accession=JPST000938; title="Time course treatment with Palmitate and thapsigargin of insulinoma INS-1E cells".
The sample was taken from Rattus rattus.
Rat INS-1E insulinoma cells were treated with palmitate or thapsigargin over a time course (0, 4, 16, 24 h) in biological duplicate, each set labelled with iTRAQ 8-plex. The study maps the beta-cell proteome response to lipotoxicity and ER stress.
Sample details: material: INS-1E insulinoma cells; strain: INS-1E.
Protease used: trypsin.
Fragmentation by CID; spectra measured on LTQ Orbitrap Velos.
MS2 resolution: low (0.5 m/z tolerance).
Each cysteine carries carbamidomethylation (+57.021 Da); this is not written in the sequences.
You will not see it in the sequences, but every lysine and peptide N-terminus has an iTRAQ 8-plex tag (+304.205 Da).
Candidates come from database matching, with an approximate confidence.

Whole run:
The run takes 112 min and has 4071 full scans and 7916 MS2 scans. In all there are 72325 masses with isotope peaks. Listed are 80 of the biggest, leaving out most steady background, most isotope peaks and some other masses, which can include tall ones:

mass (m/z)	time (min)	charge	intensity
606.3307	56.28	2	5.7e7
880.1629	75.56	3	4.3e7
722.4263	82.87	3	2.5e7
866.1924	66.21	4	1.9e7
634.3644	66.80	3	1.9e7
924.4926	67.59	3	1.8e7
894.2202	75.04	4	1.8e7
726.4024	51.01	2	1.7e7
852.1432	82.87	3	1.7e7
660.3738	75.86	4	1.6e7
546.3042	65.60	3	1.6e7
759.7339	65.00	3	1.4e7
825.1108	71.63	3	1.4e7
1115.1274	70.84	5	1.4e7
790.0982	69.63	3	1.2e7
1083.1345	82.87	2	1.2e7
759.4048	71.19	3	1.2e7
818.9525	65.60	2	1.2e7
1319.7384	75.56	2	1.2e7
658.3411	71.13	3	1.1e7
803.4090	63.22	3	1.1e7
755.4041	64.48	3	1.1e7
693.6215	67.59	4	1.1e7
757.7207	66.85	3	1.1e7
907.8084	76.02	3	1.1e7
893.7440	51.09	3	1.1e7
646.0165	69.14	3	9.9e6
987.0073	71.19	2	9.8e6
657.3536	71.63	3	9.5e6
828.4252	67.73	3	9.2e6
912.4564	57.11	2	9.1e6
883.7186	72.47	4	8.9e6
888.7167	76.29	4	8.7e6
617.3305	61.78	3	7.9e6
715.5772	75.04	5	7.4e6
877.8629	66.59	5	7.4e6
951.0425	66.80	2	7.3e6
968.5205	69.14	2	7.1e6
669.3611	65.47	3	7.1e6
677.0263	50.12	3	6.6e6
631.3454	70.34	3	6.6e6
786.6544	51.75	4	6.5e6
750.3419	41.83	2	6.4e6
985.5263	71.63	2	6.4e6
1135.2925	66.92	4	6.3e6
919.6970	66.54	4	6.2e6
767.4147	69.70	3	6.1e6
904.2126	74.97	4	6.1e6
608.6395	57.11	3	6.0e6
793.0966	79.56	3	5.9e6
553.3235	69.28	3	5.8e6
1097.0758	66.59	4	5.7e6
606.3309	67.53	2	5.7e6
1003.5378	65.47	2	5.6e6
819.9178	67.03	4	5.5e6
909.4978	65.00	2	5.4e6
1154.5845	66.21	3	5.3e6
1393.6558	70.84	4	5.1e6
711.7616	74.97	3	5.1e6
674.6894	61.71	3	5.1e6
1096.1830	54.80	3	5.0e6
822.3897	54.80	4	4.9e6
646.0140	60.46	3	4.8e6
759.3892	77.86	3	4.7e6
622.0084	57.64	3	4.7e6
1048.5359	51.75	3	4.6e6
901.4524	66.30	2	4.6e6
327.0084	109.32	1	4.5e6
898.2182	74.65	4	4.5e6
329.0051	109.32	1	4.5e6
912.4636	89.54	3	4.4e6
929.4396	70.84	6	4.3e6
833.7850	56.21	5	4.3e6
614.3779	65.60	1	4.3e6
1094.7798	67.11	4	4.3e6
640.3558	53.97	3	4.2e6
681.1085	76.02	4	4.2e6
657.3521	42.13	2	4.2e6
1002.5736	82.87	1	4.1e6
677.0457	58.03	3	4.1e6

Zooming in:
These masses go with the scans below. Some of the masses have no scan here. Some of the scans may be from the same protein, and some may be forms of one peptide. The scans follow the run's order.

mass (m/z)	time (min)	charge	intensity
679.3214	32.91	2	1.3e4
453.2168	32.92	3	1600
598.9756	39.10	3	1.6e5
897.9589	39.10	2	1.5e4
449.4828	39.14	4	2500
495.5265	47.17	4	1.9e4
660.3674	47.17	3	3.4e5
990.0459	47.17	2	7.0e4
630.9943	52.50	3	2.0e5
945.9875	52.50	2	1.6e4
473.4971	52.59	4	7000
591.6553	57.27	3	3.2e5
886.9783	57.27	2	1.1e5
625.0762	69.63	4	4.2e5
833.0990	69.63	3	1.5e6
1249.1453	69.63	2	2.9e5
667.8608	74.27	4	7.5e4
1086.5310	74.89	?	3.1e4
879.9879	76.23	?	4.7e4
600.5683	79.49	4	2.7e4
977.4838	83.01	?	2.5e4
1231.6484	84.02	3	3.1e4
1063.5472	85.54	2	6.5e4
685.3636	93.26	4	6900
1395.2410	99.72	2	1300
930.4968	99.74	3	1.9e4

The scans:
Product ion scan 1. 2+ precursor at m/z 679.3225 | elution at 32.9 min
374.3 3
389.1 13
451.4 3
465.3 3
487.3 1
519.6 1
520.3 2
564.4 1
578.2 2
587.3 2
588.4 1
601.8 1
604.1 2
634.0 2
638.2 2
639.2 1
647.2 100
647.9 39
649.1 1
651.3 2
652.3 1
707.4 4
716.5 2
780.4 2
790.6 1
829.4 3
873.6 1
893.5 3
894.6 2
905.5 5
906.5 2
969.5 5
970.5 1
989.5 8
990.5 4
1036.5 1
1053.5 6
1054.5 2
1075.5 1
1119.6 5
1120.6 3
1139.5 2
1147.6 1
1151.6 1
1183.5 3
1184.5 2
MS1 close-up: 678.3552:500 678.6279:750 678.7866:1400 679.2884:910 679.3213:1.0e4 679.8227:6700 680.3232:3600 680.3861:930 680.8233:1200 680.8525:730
Top hit: CLEM(ox)DVDR
Chance of being right: 90%
Protein: Serine/threonine-protein kinase PAK 3 (Pak3, Q62829, Rattus norvegicus)
Explained peaks: y3 (389.1); b1 (465.3); y5 (651.3); y5 isotope (652.3); b3 (707.4); y7 (893.5); y7 isotope (894.6); b5 (969.5); b5 isotope (970.5); b7 (1183.5); b7 isotope (1184.5)

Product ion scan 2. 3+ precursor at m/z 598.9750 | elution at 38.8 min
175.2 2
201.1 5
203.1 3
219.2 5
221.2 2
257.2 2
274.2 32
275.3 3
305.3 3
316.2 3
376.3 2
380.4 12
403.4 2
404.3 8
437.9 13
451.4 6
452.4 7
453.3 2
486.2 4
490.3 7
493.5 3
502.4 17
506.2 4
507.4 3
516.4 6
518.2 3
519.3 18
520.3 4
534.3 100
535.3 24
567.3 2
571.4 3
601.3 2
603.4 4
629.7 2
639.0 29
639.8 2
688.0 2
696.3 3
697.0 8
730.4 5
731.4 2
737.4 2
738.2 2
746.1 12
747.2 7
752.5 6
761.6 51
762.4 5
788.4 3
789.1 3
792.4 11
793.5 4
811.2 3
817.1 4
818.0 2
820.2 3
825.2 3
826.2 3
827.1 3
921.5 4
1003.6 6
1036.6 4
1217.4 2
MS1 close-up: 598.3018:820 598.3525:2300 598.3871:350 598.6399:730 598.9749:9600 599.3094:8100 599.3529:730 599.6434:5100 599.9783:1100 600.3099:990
Top hit: VDASDEDRISEVR
Chance of being right: 99%
Protein: Synaptojanin-1 (Synj1, Q62910, Rattus norvegicus)
Explained peaks: y1 (175.2); y2-NH3 (257.2); y2 (274.2); a1 (376.3); y6 2+ (380.4); b1 (404.3); y7 2+ (437.9); y4 (490.3); y8 2+ (502.4); y11 2+ (639.0); b11 2+ (761.6); b5 (792.4); b5 isotope (793.5); b6 (921.5); y8 (1003.6); b7 (1036.6)

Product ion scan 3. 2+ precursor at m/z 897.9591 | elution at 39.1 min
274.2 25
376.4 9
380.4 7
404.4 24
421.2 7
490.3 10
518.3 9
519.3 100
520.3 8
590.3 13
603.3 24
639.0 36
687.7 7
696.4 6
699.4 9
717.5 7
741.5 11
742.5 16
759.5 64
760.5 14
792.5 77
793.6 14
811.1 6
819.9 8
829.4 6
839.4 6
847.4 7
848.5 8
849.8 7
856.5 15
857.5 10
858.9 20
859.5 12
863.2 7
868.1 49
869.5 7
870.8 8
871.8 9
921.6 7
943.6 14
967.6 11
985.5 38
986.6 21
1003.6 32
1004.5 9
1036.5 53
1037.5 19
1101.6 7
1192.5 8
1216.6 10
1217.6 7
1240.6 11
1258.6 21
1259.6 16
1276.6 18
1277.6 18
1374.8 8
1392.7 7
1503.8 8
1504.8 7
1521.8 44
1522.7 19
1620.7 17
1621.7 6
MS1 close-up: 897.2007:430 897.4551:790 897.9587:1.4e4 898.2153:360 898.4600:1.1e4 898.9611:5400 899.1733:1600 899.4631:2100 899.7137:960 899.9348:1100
Same neutral mass as scan 2, at another charge and at about the same time. Shared peaks include scan 2's b5, b6, b7, y2, y4, y6 2+, y8 and y11 2+.
Top hit: VDASDEDRISEVR
Chance of being right: 99%
Protein: Synaptojanin-1 (Synj1, Q62910, Rattus norvegicus)
Explained peaks: y2 (274.2); a1 (376.4); y6 2+ (380.4); b1 (404.4); y4 (490.3); b2 (519.3); b2 isotope (520.3); b3 (590.3); y5 (603.3); y11 2+ (639.0); y12 2+ (696.4); y6-H2O (741.5); y6-NH3 (742.5); y6 (759.5); y6 isotope (760.5); b5 (792.5); b5 isotope (793.6); b12 2+ (811.1); y7-H2O (856.5); y7-H2O isotope (857.5); b6 (921.6); y8 (1003.6); y8 isotope (1004.5); b7 (1036.5); b7 isotope (1037.5); y9-NH3 (1101.6); b8 (1192.5); y11-H2O (1258.6); y11-H2O isotope (1259.6); y11 (1276.6); a9 (1277.6); b10 (1392.7); b11-H2O (1503.8); b11 (1521.8); b11 isotope (1522.7); b12 (1620.7); b12 isotope (1621.7)

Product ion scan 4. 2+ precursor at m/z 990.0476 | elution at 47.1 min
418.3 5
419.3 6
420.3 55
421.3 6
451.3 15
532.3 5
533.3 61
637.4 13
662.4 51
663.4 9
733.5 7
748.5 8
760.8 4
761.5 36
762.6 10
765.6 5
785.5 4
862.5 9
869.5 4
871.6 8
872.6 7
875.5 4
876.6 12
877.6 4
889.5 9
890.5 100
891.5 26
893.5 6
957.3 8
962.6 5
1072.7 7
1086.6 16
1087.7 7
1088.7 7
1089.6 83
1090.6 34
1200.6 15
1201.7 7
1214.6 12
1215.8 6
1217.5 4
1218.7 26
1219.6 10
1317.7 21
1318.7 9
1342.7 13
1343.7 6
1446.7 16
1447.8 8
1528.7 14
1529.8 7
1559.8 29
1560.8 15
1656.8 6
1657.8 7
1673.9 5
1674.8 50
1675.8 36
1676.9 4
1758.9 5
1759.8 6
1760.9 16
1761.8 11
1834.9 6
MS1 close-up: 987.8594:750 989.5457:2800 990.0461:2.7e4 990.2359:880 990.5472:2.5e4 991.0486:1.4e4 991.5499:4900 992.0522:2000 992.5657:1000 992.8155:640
Top hit: DIEVEPVQQGEK
Chance of being right: 99%
Protein: Rho-associated protein kinase 1 (Rock1, Q63644, Rattus norvegicus)
Explained peaks: b1 (420.3); b1 isotope (421.3); y1 (451.3); b2 (533.3); y3 (637.4); b3 (662.4); b3 isotope (663.4); a4 (733.5); y4-NH3 (748.5); b4 (761.5); b4 isotope (762.6); y4 (765.6); a5 (862.5); y5-H2O (875.5); b5 (890.5); b5 isotope (891.5); y5 (893.5); y7-NH3 (1072.7); b7 (1086.6); b7 isotope (1087.7); y7 (1089.6); y7 isotope (1090.6); y8-H2O (1200.6); b8 (1214.6); b8 isotope (1215.8); y8 (1218.7); y8 isotope (1219.6); y9 (1317.7); y9 isotope (1318.7); b9 (1342.7); b9 isotope (1343.7); y10 (1446.7); y10 isotope (1447.8); b11 (1528.7); b11 isotope (1529.8); y11 (1559.8); y11 isotope (1560.8)

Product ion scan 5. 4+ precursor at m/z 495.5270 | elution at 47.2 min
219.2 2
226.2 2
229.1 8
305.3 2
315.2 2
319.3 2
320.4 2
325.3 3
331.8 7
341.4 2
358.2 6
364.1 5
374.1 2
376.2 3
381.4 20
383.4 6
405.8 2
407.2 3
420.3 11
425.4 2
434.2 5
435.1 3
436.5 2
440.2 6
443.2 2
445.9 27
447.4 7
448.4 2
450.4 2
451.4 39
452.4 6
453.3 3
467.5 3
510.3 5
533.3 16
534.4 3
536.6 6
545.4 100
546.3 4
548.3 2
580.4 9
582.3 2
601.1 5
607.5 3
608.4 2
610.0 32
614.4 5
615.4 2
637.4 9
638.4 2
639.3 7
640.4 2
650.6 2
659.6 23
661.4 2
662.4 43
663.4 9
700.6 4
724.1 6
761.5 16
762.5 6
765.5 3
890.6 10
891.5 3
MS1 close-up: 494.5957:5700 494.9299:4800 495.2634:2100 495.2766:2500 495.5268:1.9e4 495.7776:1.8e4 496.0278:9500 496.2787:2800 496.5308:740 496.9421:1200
The same neutral mass as scan 4, in a different charge state and at about the same time. Recurring here: that scan's b1, b2, b3, b4, b5, y1, y3 and y4.
Top hit: DIEVEPVQQGEK
Chance of being right: 99%
Protein: Rho-associated protein kinase 1 (Rock1, Q63644, Rattus norvegicus)
Explained peaks: b4 2+ (381.4); b1 (420.3); b5 2+ (445.9); y1 (451.4); y1 isotope (452.4); b2 (533.3); b2 isotope (534.4); y7 2+ (545.4); y2 (580.4); y8 2+ (610.0); y3 (637.4); y3 isotope (638.4); y9 2+ (659.6); b3 (662.4); b3 isotope (663.4); y10 2+ (724.1); b4 (761.5); b4 isotope (762.5); y4 (765.5); b5 (890.6); b5 isotope (891.5)

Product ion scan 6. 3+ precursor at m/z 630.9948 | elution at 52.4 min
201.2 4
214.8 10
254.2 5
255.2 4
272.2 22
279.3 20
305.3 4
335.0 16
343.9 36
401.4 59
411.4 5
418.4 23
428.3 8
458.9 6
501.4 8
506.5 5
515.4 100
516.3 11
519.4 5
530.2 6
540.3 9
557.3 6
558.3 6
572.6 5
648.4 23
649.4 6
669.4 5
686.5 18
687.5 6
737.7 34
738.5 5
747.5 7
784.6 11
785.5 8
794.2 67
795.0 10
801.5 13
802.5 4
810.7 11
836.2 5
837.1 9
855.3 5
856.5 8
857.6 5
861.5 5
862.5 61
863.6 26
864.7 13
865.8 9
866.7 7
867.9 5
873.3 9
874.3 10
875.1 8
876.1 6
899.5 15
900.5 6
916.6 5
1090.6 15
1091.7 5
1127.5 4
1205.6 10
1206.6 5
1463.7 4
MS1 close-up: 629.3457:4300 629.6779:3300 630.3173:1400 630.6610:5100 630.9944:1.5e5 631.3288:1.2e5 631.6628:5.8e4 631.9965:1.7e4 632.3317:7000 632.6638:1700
Top hit: LTEVDIDDEERPR
Chance of being right: 99%
Protein: Spliceosome-associated protein CWC27 homolog (Cwc27, Q5XIB2, Rattus norvegicus)
Explained peaks: y3 2+ (214.8); y2-H2O (254.2); y2 (272.2); y4 2+ (279.3); y5 2+ or y8 3+ (343.9); y6 2+ (401.4); y3-NH3 (411.4); b1 (418.4); y3 (428.3); y7 2+ (458.9); b2-H2O (501.4); y8 2+ (515.4); b2 (519.4); y4-NH3 (540.3); y4 (557.3); b3 (648.4); b3 isotope (649.4); y5-NH3 (669.4); y5 (686.5); y5 isotope (687.5); y12 2+ (737.7); b4 (747.5); y6 or b11-H2O 2+ (801.5); b11 2+ (810.7); b5 (862.5); b5 isotope (863.6); y7-NH3 (899.5); y7-NH3 isotope (900.5); y7 (916.6); b7 (1090.6); b7 isotope (1091.7); b8 (1205.6); b8 isotope (1206.6); b10 (1463.7)

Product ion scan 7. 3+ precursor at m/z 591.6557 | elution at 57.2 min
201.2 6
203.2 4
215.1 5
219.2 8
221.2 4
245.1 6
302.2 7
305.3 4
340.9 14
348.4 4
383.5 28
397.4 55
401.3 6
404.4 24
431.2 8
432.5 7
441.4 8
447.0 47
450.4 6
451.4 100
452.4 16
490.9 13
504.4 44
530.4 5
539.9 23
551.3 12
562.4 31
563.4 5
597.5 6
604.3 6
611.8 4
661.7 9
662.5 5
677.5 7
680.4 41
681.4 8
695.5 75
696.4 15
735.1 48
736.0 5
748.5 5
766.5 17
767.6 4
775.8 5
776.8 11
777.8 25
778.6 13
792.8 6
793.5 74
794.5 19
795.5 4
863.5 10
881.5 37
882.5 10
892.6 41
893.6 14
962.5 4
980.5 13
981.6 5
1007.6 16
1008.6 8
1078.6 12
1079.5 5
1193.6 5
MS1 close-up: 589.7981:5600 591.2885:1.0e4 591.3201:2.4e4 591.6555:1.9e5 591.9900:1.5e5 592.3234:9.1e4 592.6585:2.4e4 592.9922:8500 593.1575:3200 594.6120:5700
Top hit: VM(ox)EIVDADEK
Chance of being right: 99%
Protein: FACT complex subunit (Supt16h, D4A4J0, Rattus norvegicus)
Explained peaks: b3 2+ (340.9); y3 2+ (348.4); b4 2+ (397.4); b1 (404.4); y5 2+ (441.4); b5 2+ (447.0); y1 (451.4); y1 isotope (452.4); y6 2+ (490.9); b6 2+ (504.4); b7 2+ (539.9); b2 (551.3); y2-H2O (562.4); b8 2+ (597.5); b9 2+ (661.7); y3-H2O (677.5); b3 (680.4); b3 isotope (681.4); y3 (695.5); y3 isotope (696.4); y4-H2O (748.5); y4 (766.5); y4 isotope (767.6); b4 (793.5); b4 isotope (794.5); y5-H2O (863.5); y5 (881.5); y5 isotope (882.5); b5 (892.6); b5 isotope (893.6); y6 (980.5); y6 isotope (981.6); b6 (1007.6); b6 isotope (1008.6); b7 (1078.6); b7 isotope (1079.5); b8 (1193.6)

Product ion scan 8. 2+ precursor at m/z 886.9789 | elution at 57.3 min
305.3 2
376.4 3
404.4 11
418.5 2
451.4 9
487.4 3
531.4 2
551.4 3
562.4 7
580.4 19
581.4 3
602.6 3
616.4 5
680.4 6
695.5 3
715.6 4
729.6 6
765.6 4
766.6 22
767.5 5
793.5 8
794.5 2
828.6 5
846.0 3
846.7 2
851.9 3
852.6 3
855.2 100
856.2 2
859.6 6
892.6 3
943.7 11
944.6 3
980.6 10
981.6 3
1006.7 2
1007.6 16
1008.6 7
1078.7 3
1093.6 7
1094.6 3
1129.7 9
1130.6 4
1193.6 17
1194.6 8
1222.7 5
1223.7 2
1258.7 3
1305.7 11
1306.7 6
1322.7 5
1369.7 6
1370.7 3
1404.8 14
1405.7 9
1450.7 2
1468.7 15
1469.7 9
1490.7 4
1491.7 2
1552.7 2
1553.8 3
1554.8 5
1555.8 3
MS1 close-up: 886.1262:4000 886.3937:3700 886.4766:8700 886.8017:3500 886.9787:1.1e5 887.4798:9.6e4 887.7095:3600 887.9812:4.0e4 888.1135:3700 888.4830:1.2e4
Same neutral mass as scan 7, at another charge and at about the same time. Shared peaks include that scan's b5, b6, b7, b8, y1, y3, y4 and y6.
Top hit: VM(ox)EIVDADEK
Chance of being right: 99%
Protein: FACT complex subunit (Supt16h, D4A4J0, Rattus norvegicus)
Explained peaks: a1 (376.4); b1 (404.4); y1 (451.4); b2 (551.4); y2-H2O (562.4); y2 (580.4); y2 isotope (581.4); b3 (680.4); y3 (695.5); a4 (765.6); y4 (766.6); y4 isotope (767.5); b4 (793.5); b4 isotope (794.5); b5 (892.6); y6 (980.6); y6 isotope (981.6); b6 (1007.6); b6 isotope (1008.6); b7 (1078.7); y7 (1093.6); y7 isotope (1094.6); b8 (1193.6); b8 isotope (1194.6); y8 (1222.7); y8 isotope (1223.7); b9-NH3 (1305.7); b9-NH3 isotope (1306.7); b9 (1322.7); y9 (1369.7); y9 isotope (1370.7)

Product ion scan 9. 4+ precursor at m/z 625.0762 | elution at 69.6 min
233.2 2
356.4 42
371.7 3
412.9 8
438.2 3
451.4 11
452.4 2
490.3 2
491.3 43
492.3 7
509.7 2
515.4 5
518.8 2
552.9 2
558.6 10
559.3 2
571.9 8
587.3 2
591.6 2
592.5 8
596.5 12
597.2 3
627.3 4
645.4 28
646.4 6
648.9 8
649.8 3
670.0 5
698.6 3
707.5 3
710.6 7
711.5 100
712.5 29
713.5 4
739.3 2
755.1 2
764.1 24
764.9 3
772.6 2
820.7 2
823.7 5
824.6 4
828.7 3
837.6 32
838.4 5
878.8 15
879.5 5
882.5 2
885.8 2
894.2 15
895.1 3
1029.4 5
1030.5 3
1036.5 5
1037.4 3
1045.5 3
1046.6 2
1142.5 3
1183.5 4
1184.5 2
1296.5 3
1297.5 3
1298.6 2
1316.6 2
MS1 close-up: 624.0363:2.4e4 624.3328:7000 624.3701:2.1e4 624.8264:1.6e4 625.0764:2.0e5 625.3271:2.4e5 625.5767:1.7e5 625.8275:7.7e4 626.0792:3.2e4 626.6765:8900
Top hit: GEPGPPDCDSPLFLPYK
Chance of being right: 99%
Protein: Ribosome-binding protein 1 (Rrbp1, F1M853, Rattus norvegicus)
Explained peaks: y3 2+ (356.4); y4 2+ (412.9); y1 (451.4); y1 isotope (452.4); b2 (491.3); b2 isotope (492.3); y2-H2O (596.5); b4-H2O (627.3); b4 (645.4); b4 isotope (646.4); b11 2+ (707.5); y3 (711.5); y3 isotope (712.5); b12 2+ (764.1); b13 2+ (837.6); y12 2+ (878.8); b14 2+ (894.2); b10 (1316.6)

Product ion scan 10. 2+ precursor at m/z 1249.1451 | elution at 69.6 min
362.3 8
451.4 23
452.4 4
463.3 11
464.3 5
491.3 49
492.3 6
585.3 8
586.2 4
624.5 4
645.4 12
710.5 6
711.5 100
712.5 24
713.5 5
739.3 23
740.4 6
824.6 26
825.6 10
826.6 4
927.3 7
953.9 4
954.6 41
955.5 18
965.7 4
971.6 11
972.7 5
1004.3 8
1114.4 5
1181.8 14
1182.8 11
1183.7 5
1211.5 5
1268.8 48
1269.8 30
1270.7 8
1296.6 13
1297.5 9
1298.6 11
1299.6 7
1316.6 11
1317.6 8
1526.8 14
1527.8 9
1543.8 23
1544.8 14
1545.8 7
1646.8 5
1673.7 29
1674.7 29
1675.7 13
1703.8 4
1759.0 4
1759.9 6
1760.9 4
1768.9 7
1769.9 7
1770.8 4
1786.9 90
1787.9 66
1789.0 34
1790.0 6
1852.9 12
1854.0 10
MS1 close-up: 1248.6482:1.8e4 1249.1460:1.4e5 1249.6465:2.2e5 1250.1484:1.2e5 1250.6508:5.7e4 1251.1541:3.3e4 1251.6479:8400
The same neutral mass as scan 9, in a different charge state and at about the same time. Shared peaks include scan 9's b2, b4, b10, y1 and y3.
Top hit: GEPGPPDCDSPLFLPYK
Chance of being right: 99%
Protein: Ribosome-binding protein 1 (Rrbp1, F1M853, Rattus norvegicus)
Explained peaks: b1 (362.3); y1 (451.4); y1 isotope (452.4); a2 (463.3); b2 (491.3); b2 isotope (492.3); b4 (645.4); y3 (711.5); y3 isotope (712.5); y4 (824.6); y4 isotope (825.6); b7 (954.6); y5 (971.6); y5 isotope (972.7); y15 2+ (1004.3); b8 (1114.4); y7 (1181.8); y7 isotope (1182.8); b9-H2O (1211.5); y8 (1268.8); y8 isotope (1269.8); b10-H2O (1298.6); b10 (1316.6); b10 isotope (1317.6); b12 (1526.8); b12 isotope (1527.8); y10 (1543.8); y10 isotope (1544.8); b13 (1673.7); b13 isotope (1674.7); a14 (1759.0); b14-H2O (1768.9); b14 (1786.9); b14 isotope (1787.9); y13 (1852.9); y13 isotope (1854.0)

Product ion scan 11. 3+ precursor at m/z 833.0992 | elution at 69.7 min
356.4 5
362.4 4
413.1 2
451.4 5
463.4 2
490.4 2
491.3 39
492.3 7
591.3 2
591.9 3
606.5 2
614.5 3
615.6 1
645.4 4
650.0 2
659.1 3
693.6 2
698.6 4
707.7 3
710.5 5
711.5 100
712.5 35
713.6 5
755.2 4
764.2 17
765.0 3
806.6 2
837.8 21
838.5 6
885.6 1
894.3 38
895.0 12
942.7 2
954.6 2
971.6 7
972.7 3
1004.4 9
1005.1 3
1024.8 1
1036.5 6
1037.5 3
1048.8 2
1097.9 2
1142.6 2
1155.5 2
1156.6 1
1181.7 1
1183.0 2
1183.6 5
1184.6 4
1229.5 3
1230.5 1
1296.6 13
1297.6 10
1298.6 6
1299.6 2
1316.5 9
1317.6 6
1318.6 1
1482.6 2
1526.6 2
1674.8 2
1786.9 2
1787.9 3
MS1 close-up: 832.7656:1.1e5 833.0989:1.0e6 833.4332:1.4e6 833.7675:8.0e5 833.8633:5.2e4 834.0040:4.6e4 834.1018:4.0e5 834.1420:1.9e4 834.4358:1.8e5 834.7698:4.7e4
Same neutral mass as scan 9, in a different charge state and at about the same time. The peaks in common include that scan's b10, b11 2+, b12 2+, b13 2+, b14 2+, y1, y3 and y3 2+.
Top hit: GEPGPPDCDSPLFLPYK
Chance of being right: 99%
Protein: Ribosome-binding protein 1 (Rrbp1, F1M853, Rattus norvegicus)
Explained peaks: y3 2+ (356.4); b1 (362.4); y1 (451.4); b2 (491.3); b2 isotope (492.3); y2 (614.5); y2 isotope (615.6); b4 (645.4); b10-H2O 2+ (650.0); b10 2+ (659.1); b11 2+ (707.7); y3 (711.5); y3 isotope (712.5); b12 2+ (764.2); b13 2+ (837.8); b14 2+ (894.3); b7 (954.6); y5 (971.6); y5 isotope (972.7); y15 2+ (1004.4); y7 (1181.7); b9 (1229.5); b9 isotope (1230.5); b10 (1316.5); b10 isotope (1317.6); b14 (1786.9); b14 isotope (1787.9)

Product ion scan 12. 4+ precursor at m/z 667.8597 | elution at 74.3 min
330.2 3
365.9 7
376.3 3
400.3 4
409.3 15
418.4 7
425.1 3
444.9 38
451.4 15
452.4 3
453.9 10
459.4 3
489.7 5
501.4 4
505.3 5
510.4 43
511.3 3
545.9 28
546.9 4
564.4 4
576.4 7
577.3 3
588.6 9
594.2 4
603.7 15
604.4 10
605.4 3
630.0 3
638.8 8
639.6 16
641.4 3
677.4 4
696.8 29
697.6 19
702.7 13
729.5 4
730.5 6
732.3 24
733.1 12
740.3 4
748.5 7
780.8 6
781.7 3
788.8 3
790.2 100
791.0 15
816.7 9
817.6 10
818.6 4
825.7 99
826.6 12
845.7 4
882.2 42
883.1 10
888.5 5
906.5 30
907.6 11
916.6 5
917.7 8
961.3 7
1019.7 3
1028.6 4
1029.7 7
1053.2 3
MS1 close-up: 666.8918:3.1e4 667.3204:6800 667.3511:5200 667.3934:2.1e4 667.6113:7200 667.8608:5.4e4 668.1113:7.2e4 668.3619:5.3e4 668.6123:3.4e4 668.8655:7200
Top hit: AEATASALADADADLEERLK
Chance of being right: 99%
Protein: Charged multivesicular body protein 2A (Chmp2a, A0A8I5ZY10, Rattus norvegicus)
Explained peaks: b1 (376.3); y1 (451.4); y1 isotope (452.4); b7 2+ (453.9); b2 (505.3); b8 2+ (510.4); y2 (564.4); b3 (576.4); b3 isotope (577.3); y13 3+ (588.6); b10 2+ or y7 2+ (603.7); b4 (677.4); y9 2+ or b12 2+ (696.8); y10 2+ or b13 2+ (732.3); b5 (748.5); y11 2+ (790.2); y12-H2O 2+ (816.7); y12 2+ (825.7); y13 2+ (882.2); b7-H2O (888.5); b7 (906.5); b7 isotope (907.6); y14 2+ (917.7); b8 (1019.7); b18 2+ (1053.2)

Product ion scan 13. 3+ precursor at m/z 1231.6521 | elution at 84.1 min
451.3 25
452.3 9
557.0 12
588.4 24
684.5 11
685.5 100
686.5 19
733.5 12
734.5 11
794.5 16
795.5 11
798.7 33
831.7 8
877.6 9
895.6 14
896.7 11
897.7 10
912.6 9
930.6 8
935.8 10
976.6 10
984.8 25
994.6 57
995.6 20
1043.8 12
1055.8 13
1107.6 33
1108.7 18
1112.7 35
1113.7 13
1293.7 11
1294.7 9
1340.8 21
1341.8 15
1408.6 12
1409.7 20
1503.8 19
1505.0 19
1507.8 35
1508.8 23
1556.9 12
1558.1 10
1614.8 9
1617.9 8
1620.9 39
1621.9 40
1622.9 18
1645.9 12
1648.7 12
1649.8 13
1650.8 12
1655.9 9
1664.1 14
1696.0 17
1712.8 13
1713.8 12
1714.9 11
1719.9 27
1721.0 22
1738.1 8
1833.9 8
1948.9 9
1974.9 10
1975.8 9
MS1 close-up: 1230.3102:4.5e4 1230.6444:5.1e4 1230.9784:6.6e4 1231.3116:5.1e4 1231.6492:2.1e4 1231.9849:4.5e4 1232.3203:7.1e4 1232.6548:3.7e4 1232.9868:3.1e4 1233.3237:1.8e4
Top hit: M(ox)ENVTVLGEDVIVNDELYLNGASVLPHK
Chance of being right: 99%
Protein: Mannose-1-phosphate guanylyltransferase catalytic subunit beta (Gmppb, A6I329, Rattus norvegicus)
Explained peaks: y1 (451.3); y8 2+ (557.0); y2 (588.4); y3 (685.5); y3 isotope (686.5); b4 (794.5); y4 (798.7); b5-H2O (877.6); b5 (895.6); y5 (897.7); y14 2+ (930.6); b6-H2O (976.6); y6 (984.8); b6 (994.6); b6 isotope (995.6); y7 (1055.8); b7 (1107.6); b7 isotope (1108.7); y8 (1112.7); y8 isotope (1113.7); b9 or y21 2+ (1293.7); b10 (1408.6); b11 (1507.8); b11 isotope (1508.8); y26 2+ (1556.9); b12 (1620.9); b13 (1719.9); b13 isotope (1721.0); b14 (1833.9)

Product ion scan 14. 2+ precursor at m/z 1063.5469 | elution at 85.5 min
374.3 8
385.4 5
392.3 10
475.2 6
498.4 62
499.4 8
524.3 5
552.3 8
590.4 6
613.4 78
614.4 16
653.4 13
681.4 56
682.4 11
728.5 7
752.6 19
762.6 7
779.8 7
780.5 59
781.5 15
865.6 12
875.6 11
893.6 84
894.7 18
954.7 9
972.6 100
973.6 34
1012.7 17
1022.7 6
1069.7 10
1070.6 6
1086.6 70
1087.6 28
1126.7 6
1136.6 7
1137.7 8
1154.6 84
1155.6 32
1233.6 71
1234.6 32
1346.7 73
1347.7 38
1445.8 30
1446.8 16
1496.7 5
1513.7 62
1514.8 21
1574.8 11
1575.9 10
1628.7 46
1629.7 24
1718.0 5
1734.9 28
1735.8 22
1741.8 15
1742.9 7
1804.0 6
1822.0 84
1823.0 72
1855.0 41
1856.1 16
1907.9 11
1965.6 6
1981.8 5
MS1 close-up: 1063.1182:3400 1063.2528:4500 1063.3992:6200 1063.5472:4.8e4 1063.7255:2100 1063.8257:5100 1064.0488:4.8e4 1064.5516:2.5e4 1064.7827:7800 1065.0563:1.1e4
Top hit: SCEVLFNPFDDIIPR
Chance of being right: 99%
Protein: Spliceosome-associated protein CWC27 homolog (Cwc27, Q5XIB2, Rattus norvegicus)
Explained peaks: y3 (385.4); b1 (392.3); y4 (498.4); y4 isotope (499.4); a2 (524.3); b2 (552.3); y5 (613.4); y5 isotope (614.4); a3 (653.4); b3 (681.4); b3 isotope (682.4); y6 (728.5); b4-H2O (762.6); b4 (780.5); b4 isotope (781.5); a5 (865.6); y7 or b5-H2O (875.6); b5 (893.6); b5 isotope (894.7); y8 (972.6); y8 isotope (973.6); a6 (1012.7); b6-H2O (1022.7); y9 (1086.6); y9 isotope (1087.6); a7 (1126.7); b7-H2O (1136.6); b7-NH3 (1137.7); b7 (1154.6); b7 isotope (1155.6); y10 (1233.6); y10 isotope (1234.6); y11 (1346.7); y11 isotope (1347.7); y12 (1445.8); y12 isotope (1446.8); b10-NH3 (1496.7); b10 (1513.7); b10 isotope (1514.8); y13 (1574.8); y13 isotope (1575.9); b11 (1628.7); b11 isotope (1629.7); y14-NH3 (1718.0); y14 (1734.9); y14 isotope (1735.8); b12 (1741.8); b12 isotope (1742.9); b13 (1855.0); b13 isotope (1856.1)

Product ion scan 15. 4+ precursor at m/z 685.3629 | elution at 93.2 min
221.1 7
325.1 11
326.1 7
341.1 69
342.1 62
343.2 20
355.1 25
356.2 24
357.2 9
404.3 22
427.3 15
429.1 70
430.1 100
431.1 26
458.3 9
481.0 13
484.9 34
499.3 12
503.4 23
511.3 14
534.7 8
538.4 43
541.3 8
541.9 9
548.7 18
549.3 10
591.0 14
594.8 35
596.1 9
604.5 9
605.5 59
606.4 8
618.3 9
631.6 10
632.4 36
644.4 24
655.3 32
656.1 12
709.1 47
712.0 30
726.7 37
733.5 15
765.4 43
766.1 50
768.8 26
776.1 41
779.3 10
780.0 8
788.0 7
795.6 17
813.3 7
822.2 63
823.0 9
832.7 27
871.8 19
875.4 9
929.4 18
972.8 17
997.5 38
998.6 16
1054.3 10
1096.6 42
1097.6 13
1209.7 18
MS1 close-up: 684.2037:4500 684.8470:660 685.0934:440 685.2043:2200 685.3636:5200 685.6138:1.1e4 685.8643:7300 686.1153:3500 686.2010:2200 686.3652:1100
Top hit: VVEYSDVILEVLDARDP(ox)LGCR
Chance of being right: 70%
Protein: G protein nucleolar 3 like (Gnl3l, D3ZMZ9, Rattus norvegicus), if the peptide is right
Explained peaks: b1 (404.3); y11 3+ (430.1); y8 2+ (481.0); b2 (503.4); y9 2+ (538.4); y10 2+ (594.8); a3 (604.5); y5 (618.3); b3 (632.4); y11 2+ (644.4); y12 2+ (709.1); b10 2+ (726.7); y6 (733.5); y13 2+ (765.4); b11 2+ (776.1); y20 3+ (779.3); b4 (795.6); y14 2+ (822.2); b12 2+ (832.7); y15 2+ (871.8); y16 2+ (929.4); y17 2+ (972.8); b6 (997.5); b6 isotope (998.6); y18 2+ (1054.3); b7 (1096.6); b7 isotope (1097.6); b8 (1209.7)

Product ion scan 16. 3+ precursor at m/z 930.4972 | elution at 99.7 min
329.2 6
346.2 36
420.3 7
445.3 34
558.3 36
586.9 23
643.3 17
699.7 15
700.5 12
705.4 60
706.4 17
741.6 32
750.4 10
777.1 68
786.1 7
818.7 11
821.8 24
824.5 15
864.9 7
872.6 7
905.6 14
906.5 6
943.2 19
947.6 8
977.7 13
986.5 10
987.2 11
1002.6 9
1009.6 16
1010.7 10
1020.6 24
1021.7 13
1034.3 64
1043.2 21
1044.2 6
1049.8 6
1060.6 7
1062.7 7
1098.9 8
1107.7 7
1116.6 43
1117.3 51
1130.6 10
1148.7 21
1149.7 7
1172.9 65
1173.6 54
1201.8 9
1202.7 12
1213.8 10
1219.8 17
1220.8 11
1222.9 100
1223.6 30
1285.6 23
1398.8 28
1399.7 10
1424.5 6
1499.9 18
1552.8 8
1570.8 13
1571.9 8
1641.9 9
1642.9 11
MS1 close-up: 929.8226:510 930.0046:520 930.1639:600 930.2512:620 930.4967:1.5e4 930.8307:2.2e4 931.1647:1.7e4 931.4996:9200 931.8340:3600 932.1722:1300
Top hit: DSGLFGQYLLTAAQDSLFLVNGR
Chance of being right: 99%
Protein: Follistatin-like 4 (Fstl4, A0A8I5ZYD0, Rattus norvegicus)
Explained peaks: y3-NH3 (329.2); y3 (346.2); b1 (420.3); y4 (445.3); y5 (558.3); b8 2+ (586.9); y6 (705.4); y6 isotope (706.4); b11-H2O 2+ (741.6); b11 2+ (750.4); b12-H2O 2+ (777.1); b12 2+ (786.1); y7 (818.7); b13 2+ (821.8); b5 (824.5); y8 (905.6); y8 isotope (906.5); b15 2+ (943.2); b16-H2O 2+ (977.7); b16 2+ (986.5); y9-H2O (1002.6); b7 (1009.6); b7 isotope (1010.7); y9 (1020.6); y9 isotope (1021.7); b17-H2O 2+ (1034.3); b17 2+ (1043.2); b18-H2O 2+ (1107.7); b18 2+ (1116.6); y10-H2O (1130.6); y10 (1148.7); y10 isotope (1149.7); b19 2+ (1172.9); y11-NH3 (1202.7); b20-H2O 2+ (1213.8); y11 (1219.8); y11 isotope (1220.8); b20 2+ (1222.9); b9 (1285.6); b10 (1398.8); b10 isotope (1399.7); b11 (1499.9); b12 (1570.8); b12 isotope (1571.9); b13 (1641.9); b13 isotope (1642.9)

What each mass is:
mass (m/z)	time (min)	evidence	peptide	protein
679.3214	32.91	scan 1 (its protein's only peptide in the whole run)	CLEM(ox)DVDR	Pak3 (rests on one peptide)
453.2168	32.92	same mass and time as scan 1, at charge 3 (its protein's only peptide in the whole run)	CLEM(ox)DVDR	Pak3 (rests on one peptide)
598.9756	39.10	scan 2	VDASDEDRISEVR	Synj1
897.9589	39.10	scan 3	VDASDEDRISEVR	Synj1
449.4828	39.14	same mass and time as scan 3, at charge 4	VDASDEDRISEVR	Synj1
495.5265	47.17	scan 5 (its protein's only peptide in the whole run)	DIEVEPVQQGEK	Rock1 (rests on one peptide)
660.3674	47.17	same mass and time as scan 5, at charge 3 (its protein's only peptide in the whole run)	DIEVEPVQQGEK	Rock1 (rests on one peptide)
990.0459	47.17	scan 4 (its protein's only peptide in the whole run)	DIEVEPVQQGEK	Rock1 (rests on one peptide)
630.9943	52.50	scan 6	LTEVDIDDEERPR	Cwc27
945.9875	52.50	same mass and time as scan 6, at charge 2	LTEVDIDDEERPR	Cwc27
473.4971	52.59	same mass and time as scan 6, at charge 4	LTEVDIDDEERPR	Cwc27
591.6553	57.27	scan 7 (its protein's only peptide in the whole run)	VM(ox)EIVDADEK	Supt16h (rests on one peptide)
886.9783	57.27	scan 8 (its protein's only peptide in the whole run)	VM(ox)EIVDADEK	Supt16h (rests on one peptide)
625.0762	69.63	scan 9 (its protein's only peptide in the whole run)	GEPGPPDCDSPLFLPYK	Rrbp1 (rests on one peptide)
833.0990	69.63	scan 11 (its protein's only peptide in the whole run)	GEPGPPDCDSPLFLPYK	Rrbp1 (rests on one peptide)
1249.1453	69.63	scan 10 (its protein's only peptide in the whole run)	GEPGPPDCDSPLFLPYK	Rrbp1 (rests on one peptide)
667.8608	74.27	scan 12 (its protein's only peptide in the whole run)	AEATASALADADADLEERLK	Chmp2a (rests on one peptide)
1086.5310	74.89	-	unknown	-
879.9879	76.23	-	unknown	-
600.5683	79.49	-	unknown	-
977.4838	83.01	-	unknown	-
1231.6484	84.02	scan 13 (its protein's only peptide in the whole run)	M(ox)ENVTVLGEDVIVNDELYLNGASVLPHK	Gmppb (rests on one peptide)
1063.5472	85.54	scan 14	SCEVLFNPFDDIIPR	Cwc27
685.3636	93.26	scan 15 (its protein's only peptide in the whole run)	VVEYSDVILEVLDARDP(ox)LGCR (uncertain)	Gnl3l, if the peptide is right (rests on one peptide)
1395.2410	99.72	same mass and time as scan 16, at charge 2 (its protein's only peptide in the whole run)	DSGLFGQYLLTAAQDSLFLVNGR	Fstl4 (rests on one peptide)
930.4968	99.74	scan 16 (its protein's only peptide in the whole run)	DSGLFGQYLLTAAQDSLFLVNGR	Fstl4 (rests on one peptide)

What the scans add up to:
- Scans 6 and 14: 2 peptides of Spliceosome-associated protein CWC27 homolog (Cwc27, Q5XIB2, Rattus norvegicus). These scans cover residues 144-156 and 163-177 of its 468 residues.